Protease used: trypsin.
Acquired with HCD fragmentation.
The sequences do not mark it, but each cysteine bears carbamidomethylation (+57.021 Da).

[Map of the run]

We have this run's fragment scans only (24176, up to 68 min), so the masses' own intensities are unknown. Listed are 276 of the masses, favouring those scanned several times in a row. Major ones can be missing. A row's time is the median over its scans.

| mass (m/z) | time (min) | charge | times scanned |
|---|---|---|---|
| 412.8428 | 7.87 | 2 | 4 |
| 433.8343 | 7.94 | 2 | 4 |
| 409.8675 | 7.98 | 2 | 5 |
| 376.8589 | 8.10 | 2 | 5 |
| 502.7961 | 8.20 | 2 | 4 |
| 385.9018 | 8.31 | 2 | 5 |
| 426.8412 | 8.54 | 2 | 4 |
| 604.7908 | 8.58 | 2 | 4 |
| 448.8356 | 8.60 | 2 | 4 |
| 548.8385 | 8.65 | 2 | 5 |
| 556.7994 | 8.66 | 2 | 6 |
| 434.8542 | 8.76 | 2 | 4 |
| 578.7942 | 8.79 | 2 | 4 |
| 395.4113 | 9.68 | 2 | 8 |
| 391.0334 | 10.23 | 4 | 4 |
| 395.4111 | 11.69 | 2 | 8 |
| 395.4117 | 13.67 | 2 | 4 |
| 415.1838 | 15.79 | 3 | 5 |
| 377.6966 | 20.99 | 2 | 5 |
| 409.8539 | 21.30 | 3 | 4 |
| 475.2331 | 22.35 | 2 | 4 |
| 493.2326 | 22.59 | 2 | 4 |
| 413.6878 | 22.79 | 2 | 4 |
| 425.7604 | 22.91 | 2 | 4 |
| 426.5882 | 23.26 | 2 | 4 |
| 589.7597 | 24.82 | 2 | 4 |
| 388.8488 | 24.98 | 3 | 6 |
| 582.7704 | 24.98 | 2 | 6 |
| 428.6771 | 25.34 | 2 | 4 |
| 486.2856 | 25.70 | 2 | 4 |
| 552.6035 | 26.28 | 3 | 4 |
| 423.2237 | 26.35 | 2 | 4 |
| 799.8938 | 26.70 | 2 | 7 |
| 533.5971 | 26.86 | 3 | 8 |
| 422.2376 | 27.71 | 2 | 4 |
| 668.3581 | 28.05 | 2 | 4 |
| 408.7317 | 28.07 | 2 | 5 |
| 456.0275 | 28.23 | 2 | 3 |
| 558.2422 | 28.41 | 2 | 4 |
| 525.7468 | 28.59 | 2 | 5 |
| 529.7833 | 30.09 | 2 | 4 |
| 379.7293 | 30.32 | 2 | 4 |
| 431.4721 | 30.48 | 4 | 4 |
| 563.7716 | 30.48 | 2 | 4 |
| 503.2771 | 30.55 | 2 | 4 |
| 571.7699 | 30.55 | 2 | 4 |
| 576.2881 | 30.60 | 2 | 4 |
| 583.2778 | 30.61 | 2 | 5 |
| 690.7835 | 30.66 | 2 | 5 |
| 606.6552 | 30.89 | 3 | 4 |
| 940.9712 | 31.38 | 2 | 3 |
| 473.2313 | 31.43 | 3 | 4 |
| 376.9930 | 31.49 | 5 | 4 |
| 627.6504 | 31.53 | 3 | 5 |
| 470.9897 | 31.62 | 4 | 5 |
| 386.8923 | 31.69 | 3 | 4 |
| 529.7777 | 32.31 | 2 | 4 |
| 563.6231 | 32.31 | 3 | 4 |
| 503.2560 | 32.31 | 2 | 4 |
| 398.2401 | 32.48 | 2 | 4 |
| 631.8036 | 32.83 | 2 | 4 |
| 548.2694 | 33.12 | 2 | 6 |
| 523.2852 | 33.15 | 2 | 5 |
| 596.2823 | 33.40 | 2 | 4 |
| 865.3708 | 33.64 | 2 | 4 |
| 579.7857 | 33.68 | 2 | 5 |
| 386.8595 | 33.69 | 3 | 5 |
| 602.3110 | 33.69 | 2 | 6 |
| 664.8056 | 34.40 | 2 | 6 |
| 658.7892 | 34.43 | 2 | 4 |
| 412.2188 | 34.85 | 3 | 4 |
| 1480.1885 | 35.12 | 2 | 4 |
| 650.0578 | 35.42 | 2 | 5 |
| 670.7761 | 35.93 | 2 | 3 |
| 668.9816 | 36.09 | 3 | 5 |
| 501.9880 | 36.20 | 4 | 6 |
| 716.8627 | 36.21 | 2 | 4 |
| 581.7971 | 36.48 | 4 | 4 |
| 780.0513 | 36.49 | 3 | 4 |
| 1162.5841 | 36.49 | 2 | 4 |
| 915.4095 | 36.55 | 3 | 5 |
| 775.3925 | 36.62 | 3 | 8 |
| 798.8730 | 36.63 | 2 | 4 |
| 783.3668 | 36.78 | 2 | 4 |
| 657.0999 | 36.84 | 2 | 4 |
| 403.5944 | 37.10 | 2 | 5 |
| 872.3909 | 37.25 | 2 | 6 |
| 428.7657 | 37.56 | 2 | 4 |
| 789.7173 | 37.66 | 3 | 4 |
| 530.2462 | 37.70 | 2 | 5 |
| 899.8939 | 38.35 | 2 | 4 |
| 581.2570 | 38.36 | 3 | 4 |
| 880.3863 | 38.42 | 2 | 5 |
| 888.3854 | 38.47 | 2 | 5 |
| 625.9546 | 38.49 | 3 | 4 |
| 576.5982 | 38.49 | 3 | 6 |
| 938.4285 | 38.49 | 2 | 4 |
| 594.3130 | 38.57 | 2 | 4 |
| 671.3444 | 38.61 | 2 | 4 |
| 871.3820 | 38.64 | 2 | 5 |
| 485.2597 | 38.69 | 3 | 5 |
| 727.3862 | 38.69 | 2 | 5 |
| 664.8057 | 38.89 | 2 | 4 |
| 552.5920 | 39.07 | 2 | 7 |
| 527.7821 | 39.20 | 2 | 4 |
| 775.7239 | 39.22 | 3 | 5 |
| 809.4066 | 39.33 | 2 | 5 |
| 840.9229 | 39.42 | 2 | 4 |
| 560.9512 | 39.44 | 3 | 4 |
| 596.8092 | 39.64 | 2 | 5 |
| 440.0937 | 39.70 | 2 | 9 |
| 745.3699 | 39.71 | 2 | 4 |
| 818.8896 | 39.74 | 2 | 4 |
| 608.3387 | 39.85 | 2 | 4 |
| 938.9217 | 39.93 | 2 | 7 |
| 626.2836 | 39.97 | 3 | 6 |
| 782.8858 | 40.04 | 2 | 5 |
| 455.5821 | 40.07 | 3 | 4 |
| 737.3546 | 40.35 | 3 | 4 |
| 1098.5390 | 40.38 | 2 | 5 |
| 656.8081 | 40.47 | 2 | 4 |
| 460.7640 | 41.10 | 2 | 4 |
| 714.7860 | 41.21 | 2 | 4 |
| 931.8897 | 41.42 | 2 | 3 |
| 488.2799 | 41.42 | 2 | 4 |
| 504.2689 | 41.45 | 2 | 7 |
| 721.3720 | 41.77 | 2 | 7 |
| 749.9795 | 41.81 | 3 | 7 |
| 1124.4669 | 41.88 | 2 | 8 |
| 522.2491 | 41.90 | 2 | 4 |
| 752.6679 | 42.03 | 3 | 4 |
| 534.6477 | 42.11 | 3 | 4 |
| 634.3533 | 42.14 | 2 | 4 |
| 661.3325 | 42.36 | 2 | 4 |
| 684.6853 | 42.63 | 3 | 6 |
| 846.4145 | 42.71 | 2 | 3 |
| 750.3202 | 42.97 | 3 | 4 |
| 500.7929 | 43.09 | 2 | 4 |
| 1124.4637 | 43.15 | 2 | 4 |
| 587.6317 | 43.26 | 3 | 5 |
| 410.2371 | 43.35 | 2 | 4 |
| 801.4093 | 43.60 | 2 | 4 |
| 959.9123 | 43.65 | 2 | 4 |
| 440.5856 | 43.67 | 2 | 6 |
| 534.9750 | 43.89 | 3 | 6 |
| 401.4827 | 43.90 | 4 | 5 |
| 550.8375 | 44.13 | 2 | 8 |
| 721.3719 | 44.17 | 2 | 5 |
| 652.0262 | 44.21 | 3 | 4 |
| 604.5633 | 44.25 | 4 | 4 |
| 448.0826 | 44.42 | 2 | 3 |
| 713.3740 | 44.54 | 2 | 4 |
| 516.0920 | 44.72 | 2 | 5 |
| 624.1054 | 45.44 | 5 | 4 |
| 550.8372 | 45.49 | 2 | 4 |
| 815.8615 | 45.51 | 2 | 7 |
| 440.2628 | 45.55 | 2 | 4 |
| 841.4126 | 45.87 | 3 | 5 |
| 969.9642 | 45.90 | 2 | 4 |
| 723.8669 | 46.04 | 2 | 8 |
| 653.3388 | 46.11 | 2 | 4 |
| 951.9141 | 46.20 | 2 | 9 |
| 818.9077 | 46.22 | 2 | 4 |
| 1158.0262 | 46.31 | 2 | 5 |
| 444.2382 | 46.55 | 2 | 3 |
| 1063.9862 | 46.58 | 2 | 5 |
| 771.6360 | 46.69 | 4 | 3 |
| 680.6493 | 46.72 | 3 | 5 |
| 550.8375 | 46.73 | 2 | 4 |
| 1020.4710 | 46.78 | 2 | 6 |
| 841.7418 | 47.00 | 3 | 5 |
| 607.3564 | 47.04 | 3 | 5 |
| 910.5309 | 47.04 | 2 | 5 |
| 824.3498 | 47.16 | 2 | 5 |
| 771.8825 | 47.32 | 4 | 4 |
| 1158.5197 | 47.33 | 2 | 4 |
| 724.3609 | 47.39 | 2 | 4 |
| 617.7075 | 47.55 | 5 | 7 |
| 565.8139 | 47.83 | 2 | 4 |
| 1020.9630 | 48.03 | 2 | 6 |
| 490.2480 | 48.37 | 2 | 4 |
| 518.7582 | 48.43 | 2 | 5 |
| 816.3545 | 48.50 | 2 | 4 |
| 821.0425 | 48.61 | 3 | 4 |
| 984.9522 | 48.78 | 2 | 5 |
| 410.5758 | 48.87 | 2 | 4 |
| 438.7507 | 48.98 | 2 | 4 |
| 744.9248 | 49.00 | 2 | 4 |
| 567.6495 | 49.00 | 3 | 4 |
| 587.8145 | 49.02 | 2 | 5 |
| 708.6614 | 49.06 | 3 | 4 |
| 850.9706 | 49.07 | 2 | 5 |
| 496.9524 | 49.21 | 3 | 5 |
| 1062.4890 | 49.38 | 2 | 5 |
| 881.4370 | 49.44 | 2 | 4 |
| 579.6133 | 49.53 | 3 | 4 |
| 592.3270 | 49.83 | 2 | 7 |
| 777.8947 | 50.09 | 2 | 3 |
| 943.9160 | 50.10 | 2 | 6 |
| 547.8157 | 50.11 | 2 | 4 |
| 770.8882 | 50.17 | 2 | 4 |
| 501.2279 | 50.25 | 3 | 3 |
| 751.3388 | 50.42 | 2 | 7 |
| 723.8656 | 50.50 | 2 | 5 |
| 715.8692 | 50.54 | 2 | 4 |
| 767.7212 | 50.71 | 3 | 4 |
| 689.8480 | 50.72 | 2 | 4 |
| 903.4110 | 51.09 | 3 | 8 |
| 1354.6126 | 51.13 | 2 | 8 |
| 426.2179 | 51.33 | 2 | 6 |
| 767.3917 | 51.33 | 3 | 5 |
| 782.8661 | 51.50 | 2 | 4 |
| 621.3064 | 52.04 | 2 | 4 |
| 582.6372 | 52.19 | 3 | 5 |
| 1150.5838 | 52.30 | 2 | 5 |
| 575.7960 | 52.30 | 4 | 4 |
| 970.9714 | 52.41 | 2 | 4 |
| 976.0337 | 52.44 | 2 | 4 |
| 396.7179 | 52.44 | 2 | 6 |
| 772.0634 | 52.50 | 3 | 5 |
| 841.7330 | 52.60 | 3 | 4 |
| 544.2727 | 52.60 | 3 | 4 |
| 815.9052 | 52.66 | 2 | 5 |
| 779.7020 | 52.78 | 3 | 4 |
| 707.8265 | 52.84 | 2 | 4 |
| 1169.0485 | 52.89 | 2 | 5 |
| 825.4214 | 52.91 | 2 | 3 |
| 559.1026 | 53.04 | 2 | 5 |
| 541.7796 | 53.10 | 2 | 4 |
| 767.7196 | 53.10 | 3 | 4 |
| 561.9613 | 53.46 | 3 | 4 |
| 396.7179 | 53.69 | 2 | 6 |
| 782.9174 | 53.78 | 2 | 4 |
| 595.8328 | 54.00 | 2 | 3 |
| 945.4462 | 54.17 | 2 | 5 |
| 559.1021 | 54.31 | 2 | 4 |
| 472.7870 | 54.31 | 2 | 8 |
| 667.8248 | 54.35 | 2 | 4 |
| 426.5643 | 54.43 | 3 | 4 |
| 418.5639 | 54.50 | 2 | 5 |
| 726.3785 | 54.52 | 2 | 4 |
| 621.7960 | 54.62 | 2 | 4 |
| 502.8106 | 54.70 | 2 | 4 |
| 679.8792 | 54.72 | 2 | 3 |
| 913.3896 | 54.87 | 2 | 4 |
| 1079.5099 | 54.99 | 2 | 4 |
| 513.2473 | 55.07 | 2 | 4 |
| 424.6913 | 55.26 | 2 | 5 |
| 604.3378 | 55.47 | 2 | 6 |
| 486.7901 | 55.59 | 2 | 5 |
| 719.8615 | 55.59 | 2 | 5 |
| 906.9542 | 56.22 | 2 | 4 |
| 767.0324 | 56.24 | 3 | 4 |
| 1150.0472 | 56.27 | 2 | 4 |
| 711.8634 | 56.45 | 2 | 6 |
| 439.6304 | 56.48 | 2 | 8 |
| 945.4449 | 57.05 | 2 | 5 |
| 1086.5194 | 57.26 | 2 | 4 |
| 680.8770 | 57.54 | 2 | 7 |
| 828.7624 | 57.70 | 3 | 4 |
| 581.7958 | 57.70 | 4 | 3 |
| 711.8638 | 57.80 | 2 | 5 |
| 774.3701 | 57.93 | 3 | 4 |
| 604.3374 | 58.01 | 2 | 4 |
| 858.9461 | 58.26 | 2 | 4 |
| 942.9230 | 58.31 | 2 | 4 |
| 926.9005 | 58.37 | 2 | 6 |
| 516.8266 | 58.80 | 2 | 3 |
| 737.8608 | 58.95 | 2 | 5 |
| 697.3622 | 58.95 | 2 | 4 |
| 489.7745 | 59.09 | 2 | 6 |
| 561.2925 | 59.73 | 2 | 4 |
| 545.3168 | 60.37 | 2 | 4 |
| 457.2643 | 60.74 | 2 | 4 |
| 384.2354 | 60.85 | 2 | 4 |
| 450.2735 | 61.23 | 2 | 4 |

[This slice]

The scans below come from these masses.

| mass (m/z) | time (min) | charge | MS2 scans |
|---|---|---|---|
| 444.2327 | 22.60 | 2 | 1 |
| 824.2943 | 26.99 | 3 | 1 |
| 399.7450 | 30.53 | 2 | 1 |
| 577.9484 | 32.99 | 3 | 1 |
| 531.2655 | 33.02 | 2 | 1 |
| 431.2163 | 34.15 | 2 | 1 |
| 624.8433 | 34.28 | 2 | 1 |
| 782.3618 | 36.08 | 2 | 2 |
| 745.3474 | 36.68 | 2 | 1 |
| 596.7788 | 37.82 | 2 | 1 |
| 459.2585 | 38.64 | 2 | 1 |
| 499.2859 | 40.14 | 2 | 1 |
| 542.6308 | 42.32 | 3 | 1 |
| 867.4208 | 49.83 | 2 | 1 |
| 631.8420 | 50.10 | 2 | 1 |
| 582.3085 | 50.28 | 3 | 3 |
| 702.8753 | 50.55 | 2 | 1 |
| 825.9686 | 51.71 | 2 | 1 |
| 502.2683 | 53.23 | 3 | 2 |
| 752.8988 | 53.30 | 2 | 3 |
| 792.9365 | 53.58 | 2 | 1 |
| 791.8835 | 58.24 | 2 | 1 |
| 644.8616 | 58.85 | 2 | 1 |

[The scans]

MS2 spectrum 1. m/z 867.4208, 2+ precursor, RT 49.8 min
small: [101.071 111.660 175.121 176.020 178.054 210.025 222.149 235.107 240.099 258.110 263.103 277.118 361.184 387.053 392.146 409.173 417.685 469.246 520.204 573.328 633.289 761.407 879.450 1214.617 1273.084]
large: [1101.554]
Proposed sequence: DFEQLPAGDSTLVGER, almost certain
Labelled peaks: y11 (1101.554), a2 (235.107), int EQ (258.110), b2 (263.103), b3 (392.146), b4 (520.204), y7 (761.407), int EQ-H2O (240.099), y12 (1214.617), b5 (633.289), y3 (361.184), y1 (175.121), y5 (573.328), immonium Q (101.071), int FE (277.118)

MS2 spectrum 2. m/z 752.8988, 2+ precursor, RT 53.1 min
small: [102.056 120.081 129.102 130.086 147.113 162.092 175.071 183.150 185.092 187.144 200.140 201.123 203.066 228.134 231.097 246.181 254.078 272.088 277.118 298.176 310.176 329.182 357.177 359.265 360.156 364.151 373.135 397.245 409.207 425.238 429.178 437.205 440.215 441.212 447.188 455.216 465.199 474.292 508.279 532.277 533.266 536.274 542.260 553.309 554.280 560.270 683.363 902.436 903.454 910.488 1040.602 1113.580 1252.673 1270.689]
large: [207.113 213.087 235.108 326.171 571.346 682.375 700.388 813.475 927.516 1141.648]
Proposed sequence: SFETLNIEPDIVK, almost certain
Labelled peaks: a2 (207.113), y5 (571.346), b2 (235.108), y8 (927.516), y6 (700.388), y7 (813.475), int PD (213.087), int PDI (326.171), y6-H2O (682.375), y10 (1141.648), y9 (1040.602), b4-H2O (447.188), b3 (364.151), immonium F (120.081), int PDIV (425.238), b4 (465.199), y2 (246.181), y1 (147.113), int LN (228.134), y3 (359.265), y11 (1270.689), y8-NH3 (910.488), b5-H2O (560.270), int ET (231.097), int FE (277.118), y1-H2O (129.102), int NIE (357.177), a4 (437.205), int TLN (329.182), y1-NH3 (130.086), y6-NH3 (683.363), int PD-CO (185.092), int LN-CO (200.140), immonium E (102.056), int IEPD (455.216), y11-H2O (1252.673), y4 (474.292)

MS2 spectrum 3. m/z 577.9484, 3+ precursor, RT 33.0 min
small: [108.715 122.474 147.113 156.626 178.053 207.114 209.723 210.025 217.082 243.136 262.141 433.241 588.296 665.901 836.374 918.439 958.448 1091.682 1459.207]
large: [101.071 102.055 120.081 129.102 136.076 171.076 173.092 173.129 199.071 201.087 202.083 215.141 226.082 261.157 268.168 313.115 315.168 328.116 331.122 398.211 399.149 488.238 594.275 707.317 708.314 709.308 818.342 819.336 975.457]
Proposed sequence: EAIENSIGGTAYQHNK, highly likely
Labelled peaks: y9 (975.457), immonium Y (136.076), a2 (173.092), a1 (102.055), b2 (201.087), y3 (398.211), y1-H2O (129.102), int NSI (315.168), immonium Q (101.071), y2 (261.157), y9++ (488.238), y8 (918.439), y9-NH3 (958.448), y11++ (588.296), y1 (147.113)

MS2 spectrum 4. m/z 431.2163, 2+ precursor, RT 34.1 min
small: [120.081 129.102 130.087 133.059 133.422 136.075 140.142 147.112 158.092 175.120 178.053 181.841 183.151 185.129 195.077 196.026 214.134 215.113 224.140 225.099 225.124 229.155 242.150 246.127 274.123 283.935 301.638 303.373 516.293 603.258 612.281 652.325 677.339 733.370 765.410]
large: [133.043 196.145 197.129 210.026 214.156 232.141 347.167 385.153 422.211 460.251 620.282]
Proposed sequence: QLCLDGR, almost certain
Labelled peaks: y2 (232.141), y5 (620.282), immonium C(cam) (133.043), y3 (347.167), p-H2O++ (422.211), y4 (460.251), a2 (214.156), b3-NH3 (385.153), b2-H2O (224.140), b5-H2O (612.281), int LC-CO (246.127), y6 (733.370), y1 (175.120), b2-NH3 (225.124), b2 (242.150), y2-NH3 (215.113), y5-NH3 (603.258), int LC (274.123), y5-H2O++ (301.638), y1-NH3 (158.092)

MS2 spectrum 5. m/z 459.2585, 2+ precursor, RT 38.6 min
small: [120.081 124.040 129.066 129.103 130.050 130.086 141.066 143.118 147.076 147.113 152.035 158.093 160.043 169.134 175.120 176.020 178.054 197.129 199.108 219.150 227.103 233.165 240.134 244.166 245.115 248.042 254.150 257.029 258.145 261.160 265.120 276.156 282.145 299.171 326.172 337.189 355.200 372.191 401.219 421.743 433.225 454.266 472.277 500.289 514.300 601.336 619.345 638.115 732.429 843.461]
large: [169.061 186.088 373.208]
Proposed sequence: GQLFVPEK, almost certain
Labelled peaks: y3 (373.208), b2 (186.088), b2-NH3 (169.061), y4 (472.277), y6 (732.429), int PE (227.103), y1 (147.113), y5 (619.345), immonium F (120.081), int LF (261.160), y2 (276.156), b3 (299.171), int LF-CO (233.165), y1-H2O (129.103), y1-NH3 (130.086), int PE-CO (199.108), y3-H2O (355.200), y2-H2O (258.145), int VP (197.129), a2 (158.093), y7-H2O++ (421.743), y5-H2O (601.336), y7-NH3 (843.461), int VPE (326.172), b3-NH3 (282.145), y4-H2O (454.266), int VP-CO (169.134)

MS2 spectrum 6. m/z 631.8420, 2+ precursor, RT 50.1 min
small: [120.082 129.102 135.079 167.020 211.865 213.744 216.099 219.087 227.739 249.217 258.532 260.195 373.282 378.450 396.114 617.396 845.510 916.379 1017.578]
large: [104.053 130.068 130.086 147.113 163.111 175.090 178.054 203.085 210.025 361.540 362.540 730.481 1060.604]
Proposed sequence: MANTDLSR[Deamidated]LLK, highly likely
Labelled peaks: a2 (175.090), immonium M (104.053), b2 (203.085), y6 (730.481), y1 (147.113), y9 (1060.604), y1-NH3 (130.086), y3 (373.282), y5 (617.396), y7 (845.510), y2 (260.195), y1-H2O (129.102), int NT (216.099)

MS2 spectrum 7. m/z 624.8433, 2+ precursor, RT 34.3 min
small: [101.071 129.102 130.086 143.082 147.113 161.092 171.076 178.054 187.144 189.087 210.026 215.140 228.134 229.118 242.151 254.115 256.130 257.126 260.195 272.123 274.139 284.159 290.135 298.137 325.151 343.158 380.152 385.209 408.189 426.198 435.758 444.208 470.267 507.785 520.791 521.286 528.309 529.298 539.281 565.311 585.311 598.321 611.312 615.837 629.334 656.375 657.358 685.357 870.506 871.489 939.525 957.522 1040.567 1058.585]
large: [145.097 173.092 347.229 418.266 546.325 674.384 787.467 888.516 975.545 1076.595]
Proposed sequence: TATSTLQQASLK, almost certain
Labelled peaks: a2 (145.097), b2 (173.092), y10 (1076.595), y9 (975.545), y7 (787.467), y8 (888.516), y6 (674.384), y3 (347.229), y5 (546.325), y4 (418.266), y6-NH3 (657.358), immonium Q (101.071), y1 (147.113), b3 (274.139), int TS-CO (161.092), int TS (189.087), int TS-H2O (171.076), y6-H2O (656.375), int TST-H2O (272.123), b3-H2O (256.130), y1-H2O (129.102), y2 (260.195), y5-NH3 (529.298), y1-NH3 (130.086), b4-H2O (343.158), int TL-CO (187.144), b5-H2O (444.208), y10-H2O (1058.585), y8-H2O++ (435.758), p-H2O++ (615.837), int QQ (257.126), y8-NH3 (871.489), y5-H2O (528.309), int LQ (242.151), y8-H2O (870.506), y11-H2O++ (565.311), int TL (215.140), b7-H2O (685.357), int TST (290.135)

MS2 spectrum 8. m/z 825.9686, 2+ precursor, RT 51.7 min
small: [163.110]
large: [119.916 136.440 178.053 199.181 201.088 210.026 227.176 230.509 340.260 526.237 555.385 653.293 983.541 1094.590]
Proposed sequence: ILLAEQPTDDPLVVK, highly likely
Labelled peaks: y9 (983.541), b2 (227.176), y5 (555.385), a2 (199.181), b3 (340.260), int AE (201.088), y10-NH3 (1094.590)

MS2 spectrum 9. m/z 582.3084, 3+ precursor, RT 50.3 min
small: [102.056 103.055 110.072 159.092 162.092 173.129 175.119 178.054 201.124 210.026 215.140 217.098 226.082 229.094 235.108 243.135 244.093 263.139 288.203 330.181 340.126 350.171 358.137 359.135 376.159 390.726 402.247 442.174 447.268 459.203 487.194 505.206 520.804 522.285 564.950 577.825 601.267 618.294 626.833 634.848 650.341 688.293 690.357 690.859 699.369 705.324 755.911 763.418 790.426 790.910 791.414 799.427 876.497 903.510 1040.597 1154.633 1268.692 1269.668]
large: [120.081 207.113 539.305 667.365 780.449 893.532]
Proposed sequence: FSLENNFLLQHNIR, almost certain
Labelled peaks: immonium F (120.081), y6 (780.449), y5 (667.365), y7 (893.532), a2 (207.113), y4 (539.305), int SL-CO (173.129), y8 (1040.597), b2 (235.108), y3 (402.247), y1 (175.119), y11++ (699.369), y11-NH3++ (690.859), int LE-CO (215.140), int NN (229.094), y10++ (634.848), b3-H2O (330.181), int NNF (376.159), y10 (1268.692), y9++ (577.825), y5-NH3 (650.341), b2-H2O (217.098), int SL (201.124), y2 (288.203), y11-H2O++ (690.357), y6-NH3 (763.418), y6++ (390.726), y13++ (799.427), y13-NH3++ M+1 (791.414), y13-H2O++ (790.426), int ENN-H2O (340.126), int EN (244.093), int ENN (358.137), int LE (243.135), y12++ (755.911), y7++ (447.268), int EN-H2O (226.082), y13-NH3++ (790.910), immonium E (102.056), y8++ (520.804), b6-NH3 (688.293), int ENNF (505.206), b6 (705.324), immonium H (110.072)

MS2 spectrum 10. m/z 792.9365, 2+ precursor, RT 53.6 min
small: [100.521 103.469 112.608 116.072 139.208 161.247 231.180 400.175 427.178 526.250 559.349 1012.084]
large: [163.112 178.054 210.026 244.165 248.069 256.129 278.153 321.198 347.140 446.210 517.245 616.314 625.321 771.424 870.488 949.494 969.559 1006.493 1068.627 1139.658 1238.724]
Proposed sequence: SCVVAVVVPDVDVVK, almost certain
Labelled peaks: b2 (248.069), y7 (771.424), b3 (347.140), y9 (969.559), y11 (1139.658), y8 (870.488), y10 (1068.627), b4 (446.210), b5 (517.245), b6 (616.314), y12 (1238.724), int PDVDVV (625.321), int PDVDV (526.250), int PDVD (427.178), y5 (559.349)

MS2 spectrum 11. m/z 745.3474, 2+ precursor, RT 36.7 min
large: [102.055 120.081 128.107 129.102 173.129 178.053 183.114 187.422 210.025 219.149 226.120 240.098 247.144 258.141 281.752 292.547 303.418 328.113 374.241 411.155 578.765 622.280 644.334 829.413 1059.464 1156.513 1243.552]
Proposed sequence: FVSPDDANPEATAR, highly likely
Labelled peaks: y6 (644.334), immonium F (120.081), a2 (219.149), y12 (1243.552), y11 (1156.513), b2 (247.144), y8 (829.413), y10 (1059.464), y12++ (622.280), y11++ (578.765), immonium E (102.055), int PDD (328.113)

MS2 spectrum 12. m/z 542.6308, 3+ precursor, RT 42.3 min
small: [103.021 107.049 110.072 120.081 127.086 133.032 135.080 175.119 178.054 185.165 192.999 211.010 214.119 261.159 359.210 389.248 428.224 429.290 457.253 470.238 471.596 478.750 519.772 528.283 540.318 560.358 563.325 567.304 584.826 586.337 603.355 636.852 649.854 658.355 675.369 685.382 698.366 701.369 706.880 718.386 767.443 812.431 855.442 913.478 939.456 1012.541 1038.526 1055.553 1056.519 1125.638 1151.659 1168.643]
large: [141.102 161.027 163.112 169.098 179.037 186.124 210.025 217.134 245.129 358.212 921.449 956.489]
Proposed sequence: NVPFLVTHDGR[Deamidated]TIR, highly likely
Labelled peaks: a2 (186.124), int PFL (358.212), y8 (956.489), y7 (855.442), b2 (214.119), y12++ (706.880), y11++ (658.355), y8++ (478.750), y5 (603.355), y8-NH3 (939.456), immonium F (120.081), y6 (718.386), immonium H (110.072), y9 (1055.553), y9++ (528.283), y12+++ (471.596), y7++ (428.224), y9-NH3 (1038.526), y1 (175.119), y10++ (584.826), y12-NH3++ (698.366), y3 (389.248), y10 (1168.643), y8-NH3++ (470.238), y9-NH3++ (519.772), y6-NH3 (701.369), y11-NH3++ (649.854), y5-NH3 (586.337)

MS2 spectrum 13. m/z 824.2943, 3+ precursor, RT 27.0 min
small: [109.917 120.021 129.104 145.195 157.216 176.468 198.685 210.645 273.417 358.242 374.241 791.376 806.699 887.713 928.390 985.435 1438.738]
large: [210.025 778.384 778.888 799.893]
Proposed sequence: no confident match

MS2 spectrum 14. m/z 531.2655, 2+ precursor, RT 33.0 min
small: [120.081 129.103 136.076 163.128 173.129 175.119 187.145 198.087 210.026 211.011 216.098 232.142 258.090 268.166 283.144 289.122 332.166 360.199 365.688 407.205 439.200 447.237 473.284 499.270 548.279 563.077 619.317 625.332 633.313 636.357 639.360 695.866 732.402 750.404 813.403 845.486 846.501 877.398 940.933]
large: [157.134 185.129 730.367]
Proposed sequence: AIM[Oxidation]PCIQGR, almost certain
Labelled peaks: y6 (730.367), b2 (185.129), a2 (157.134), y7-CH4SO++ (407.205), y7-CH4SO (813.403), b3 (332.166), p-CH4SO++ (499.270), y7 (877.398), y6++ (365.688), b3-CH4SO (268.166), y1 (175.119), y2 (232.142), y3 (360.199), y7++ (439.200), y4 (473.284), y5 (633.313), int PC (258.090)
Probable co-eluting peptide: NTILATGGTGR, charge 2, m/z 530.79; its peaks: b2 (216.098), y6 (548.279), y7 (619.317), y8 (732.402), y9 (845.486)

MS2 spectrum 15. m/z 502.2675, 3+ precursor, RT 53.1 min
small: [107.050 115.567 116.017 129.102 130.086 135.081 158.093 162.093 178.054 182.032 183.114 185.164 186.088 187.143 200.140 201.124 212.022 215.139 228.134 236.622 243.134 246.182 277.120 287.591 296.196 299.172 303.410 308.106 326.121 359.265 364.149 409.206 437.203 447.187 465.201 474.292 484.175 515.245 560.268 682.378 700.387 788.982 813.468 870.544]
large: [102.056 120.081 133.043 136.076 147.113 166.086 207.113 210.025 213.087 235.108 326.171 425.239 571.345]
Same neutral mass as scan 2, at another charge and at about the same time. Shared peaks include that scan's b4, y1, y2, y3, y4, y5, y6 and y7.
Proposed sequence: SFETLNIEPDIVK, almost certain
Labelled peaks: y5 (571.345), a2 (207.113), immonium F (120.081), int PDI (326.171), int PD (213.087), immonium E (102.056), b2 (235.108), int PDIV (425.239), y1 (147.113), y6-H2O (682.378), y6 (700.387), b5-H2O (560.268), b4 (465.201), b3 (364.149), int LN (228.134), y2 (246.182), y3 (359.265), y4 (474.292), int TL (215.139), b4-H2O (447.187), y7 (813.468), y1-H2O (129.102), a4 (437.203), int IE (243.134), int LN-CO (200.140), y1-NH3 (130.086), int FE (277.120), int TL-CO (187.143)

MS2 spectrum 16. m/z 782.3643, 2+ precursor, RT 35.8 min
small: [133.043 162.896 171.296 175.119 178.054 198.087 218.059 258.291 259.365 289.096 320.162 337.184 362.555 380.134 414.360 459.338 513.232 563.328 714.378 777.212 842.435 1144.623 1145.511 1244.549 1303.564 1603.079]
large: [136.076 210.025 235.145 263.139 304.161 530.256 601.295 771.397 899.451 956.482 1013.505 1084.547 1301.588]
Proposed sequence: YVGCAGGGAGLAPEER, almost certain
Labelled peaks: y11 (1013.505), immonium Y (136.076), a2 (235.145), y12 (1084.547), y4 (530.256), y14 (1301.588), y7 (771.397), y10 (956.482), y5 (601.295), y9 (899.451), b2 (263.139), y2 (304.161), int GCA (289.096), y1 (175.119), y8 (842.435), b3 (320.162), int GC (218.059), immonium C(cam) (133.043), y4-NH3 (513.232), y6 (714.378)

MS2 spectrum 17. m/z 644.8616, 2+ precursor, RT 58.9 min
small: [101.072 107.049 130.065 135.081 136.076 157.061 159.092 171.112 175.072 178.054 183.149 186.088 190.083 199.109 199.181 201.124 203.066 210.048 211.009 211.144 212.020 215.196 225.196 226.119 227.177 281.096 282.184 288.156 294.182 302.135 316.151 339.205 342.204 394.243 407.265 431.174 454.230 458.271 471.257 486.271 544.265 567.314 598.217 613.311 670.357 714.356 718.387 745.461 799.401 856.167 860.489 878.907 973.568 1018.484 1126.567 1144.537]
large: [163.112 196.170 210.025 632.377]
Proposed sequence: SDIIDIPQLFK, almost certain
Labelled peaks: y5 (632.377), y7 (860.489), y8 (973.568), b3 (316.151), b2 (203.066), int IPQ (339.205), y6 (745.461), y3 (407.265), int PQLF (486.271), int DII (342.204), a2 (175.072), a3 (288.156), y2 (294.182), b5 (544.265), int DIPQ (454.230), immonium Q (101.072)

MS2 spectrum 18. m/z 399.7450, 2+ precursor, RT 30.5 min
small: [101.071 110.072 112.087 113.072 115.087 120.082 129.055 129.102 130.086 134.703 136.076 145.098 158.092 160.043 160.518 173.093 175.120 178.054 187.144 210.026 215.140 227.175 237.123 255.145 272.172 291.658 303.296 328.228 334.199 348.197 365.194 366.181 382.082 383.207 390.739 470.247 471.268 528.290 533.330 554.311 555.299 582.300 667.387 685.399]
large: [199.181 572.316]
Proposed sequence: LLTPAQR, highly likely
Labelled peaks: y5 (572.316), a2 (199.181), y6 (685.399), y4 (471.268), b2 (227.175), y6-H2O (667.387), y1 (175.120), immonium Q (101.071), y6-H2O++ (334.199), p-H2O++ (390.739), int LT (215.140), int LT-CO (187.144), y1-NH3 (158.092), immonium R-NH3 (112.087), y5-H2O (554.311)

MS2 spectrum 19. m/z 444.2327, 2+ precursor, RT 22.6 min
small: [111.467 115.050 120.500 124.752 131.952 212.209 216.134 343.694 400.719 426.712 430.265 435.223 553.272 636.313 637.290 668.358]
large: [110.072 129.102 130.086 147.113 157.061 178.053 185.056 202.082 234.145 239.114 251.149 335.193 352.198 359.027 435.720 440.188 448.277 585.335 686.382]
Proposed sequence: SNTHLTSK, almost certain
Labelled peaks: y1-H2O (129.102), immonium H (110.072), b2 (202.082), y1 (147.113), y6 (686.382), y4 (448.277), y3 (335.193), y5 (585.335), y1-NH3 (130.086), y2 (234.145), b4 (440.188), int THL (352.198), b2-NH3 (185.056), int HL (251.149), p-NH3++ (435.720), int TH (239.114), y2-H2O (216.134), y6++ (343.694), y7++ (400.719), b6-NH3 (637.290), p-H2O++ (435.223), y4-H2O (430.265), b5 (553.272), b6-H2O (636.313)

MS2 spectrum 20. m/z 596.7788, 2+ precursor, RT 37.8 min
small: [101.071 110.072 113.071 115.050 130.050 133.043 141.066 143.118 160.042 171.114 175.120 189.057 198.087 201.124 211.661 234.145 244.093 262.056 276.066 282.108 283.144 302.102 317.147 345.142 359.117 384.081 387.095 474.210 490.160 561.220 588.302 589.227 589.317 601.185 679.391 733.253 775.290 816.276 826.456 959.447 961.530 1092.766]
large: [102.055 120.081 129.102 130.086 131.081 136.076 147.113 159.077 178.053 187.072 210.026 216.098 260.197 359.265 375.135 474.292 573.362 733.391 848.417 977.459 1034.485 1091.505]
Proposed sequence: TGGEDCVDVLK, almost certain
Labelled peaks: b2 (159.077), y7 (848.417), y9 (1034.485), y10 (1091.505), a2 (131.081), b3 (216.098), y4 (474.292), y1 (147.113), y6 (733.391), y2 (260.197), y5 (573.362), y1-H2O (129.102), y1-NH3 (130.086), int GE (187.072), y3 (359.265), immonium E (102.055), int DCV (375.135), y8 (977.459), int DCVD (490.160), int GGE (244.093), int GG (115.050), b2-H2O (141.066), b4 (345.142), b8-H2O (816.276), int DC (276.066), int GGED (359.117), y8-H2O (959.447), immonium C(cam) (133.043), a4 (317.147), b3-H2O (198.087)

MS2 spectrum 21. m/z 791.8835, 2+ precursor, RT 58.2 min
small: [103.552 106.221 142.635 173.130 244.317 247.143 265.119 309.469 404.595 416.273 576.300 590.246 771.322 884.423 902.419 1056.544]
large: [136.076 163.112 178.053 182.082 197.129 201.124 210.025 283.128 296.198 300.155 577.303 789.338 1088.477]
Proposed sequence: SGSAADTQAIADIVTY, highly likely
Labelled peaks: y2 (283.128), y1 (182.082), b12 (1088.477), b9 (789.338), immonium Y (136.076), int IAD (300.155), int VT (201.124), b9-H2O (771.322), b10 (902.419), b10-H2O (884.423), b7 (590.246), y2-H2O (265.119), int VT-CO (173.130)

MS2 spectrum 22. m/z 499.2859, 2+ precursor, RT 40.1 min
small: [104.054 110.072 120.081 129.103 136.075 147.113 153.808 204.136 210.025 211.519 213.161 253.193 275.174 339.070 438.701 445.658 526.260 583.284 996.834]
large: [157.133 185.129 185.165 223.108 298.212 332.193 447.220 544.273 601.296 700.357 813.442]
Proposed sequence: LALVGPN[Deamidated]GAGK, almost certain
Labelled peaks: y7 (601.296), b2 (185.129), y8 (700.357), a2 (157.133), y6 (544.273), b3 (298.212), y4 (332.193), y5 (447.220), int LV-CO (185.165), y9 (813.442), y1-H2O (129.103), y1 (147.113), y3 (275.174), int LV (213.161), y2 (204.136)

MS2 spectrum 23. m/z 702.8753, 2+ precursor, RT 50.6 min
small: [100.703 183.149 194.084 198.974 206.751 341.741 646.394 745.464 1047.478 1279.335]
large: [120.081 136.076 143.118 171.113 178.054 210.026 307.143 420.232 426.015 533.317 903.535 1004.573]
Proposed sequence: GLDDTGTVIILCK, almost certain
Labelled peaks: a2 (143.118), b2 (171.113), y2 (307.143), y3 (420.232), y8 (903.535), y9 (1004.573), y4 (533.317), y5 (646.394), y6 (745.464)

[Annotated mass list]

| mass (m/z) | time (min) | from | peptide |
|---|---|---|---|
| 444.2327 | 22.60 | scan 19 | SNTHLTSK |
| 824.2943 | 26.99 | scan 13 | unassigned |
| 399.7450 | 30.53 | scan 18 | LLTPAQR |
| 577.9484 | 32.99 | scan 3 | EAIENSIGGTAYQHNK |
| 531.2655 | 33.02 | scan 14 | AIM[Oxidation]PCIQGR |
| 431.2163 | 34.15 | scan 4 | QLCLDGR |
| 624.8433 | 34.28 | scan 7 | TATSTLQQASLK |
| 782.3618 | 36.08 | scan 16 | YVGCAGGGAGLAPEER |
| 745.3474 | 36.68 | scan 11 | FVSPDDANPEATAR |
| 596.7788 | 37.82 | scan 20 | TGGEDCVDVLK |
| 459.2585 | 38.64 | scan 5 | GQLFVPEK |
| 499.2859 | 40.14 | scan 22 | LALVGPN[Deamidated]GAGK |
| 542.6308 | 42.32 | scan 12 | NVPFLVTHDGR[Deamidated]TIR |
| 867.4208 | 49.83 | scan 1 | DFEQLPAGDSTLVGER |
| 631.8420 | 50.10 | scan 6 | MANTDLSR[Deamidated]LLK |
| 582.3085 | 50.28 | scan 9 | FSLENNFLLQHNIR |
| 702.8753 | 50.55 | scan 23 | GLDDTGTVIILCK |
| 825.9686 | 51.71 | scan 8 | ILLAEQPTDDPLVVK |
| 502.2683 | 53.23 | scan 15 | SFETLNIEPDIVK |
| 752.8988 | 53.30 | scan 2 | SFETLNIEPDIVK |
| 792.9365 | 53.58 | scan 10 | SCVVAVVVPDVDVVK |
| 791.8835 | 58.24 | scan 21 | SGSAADTQAIADIVTY |
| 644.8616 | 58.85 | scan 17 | SDIIDIPQLFK |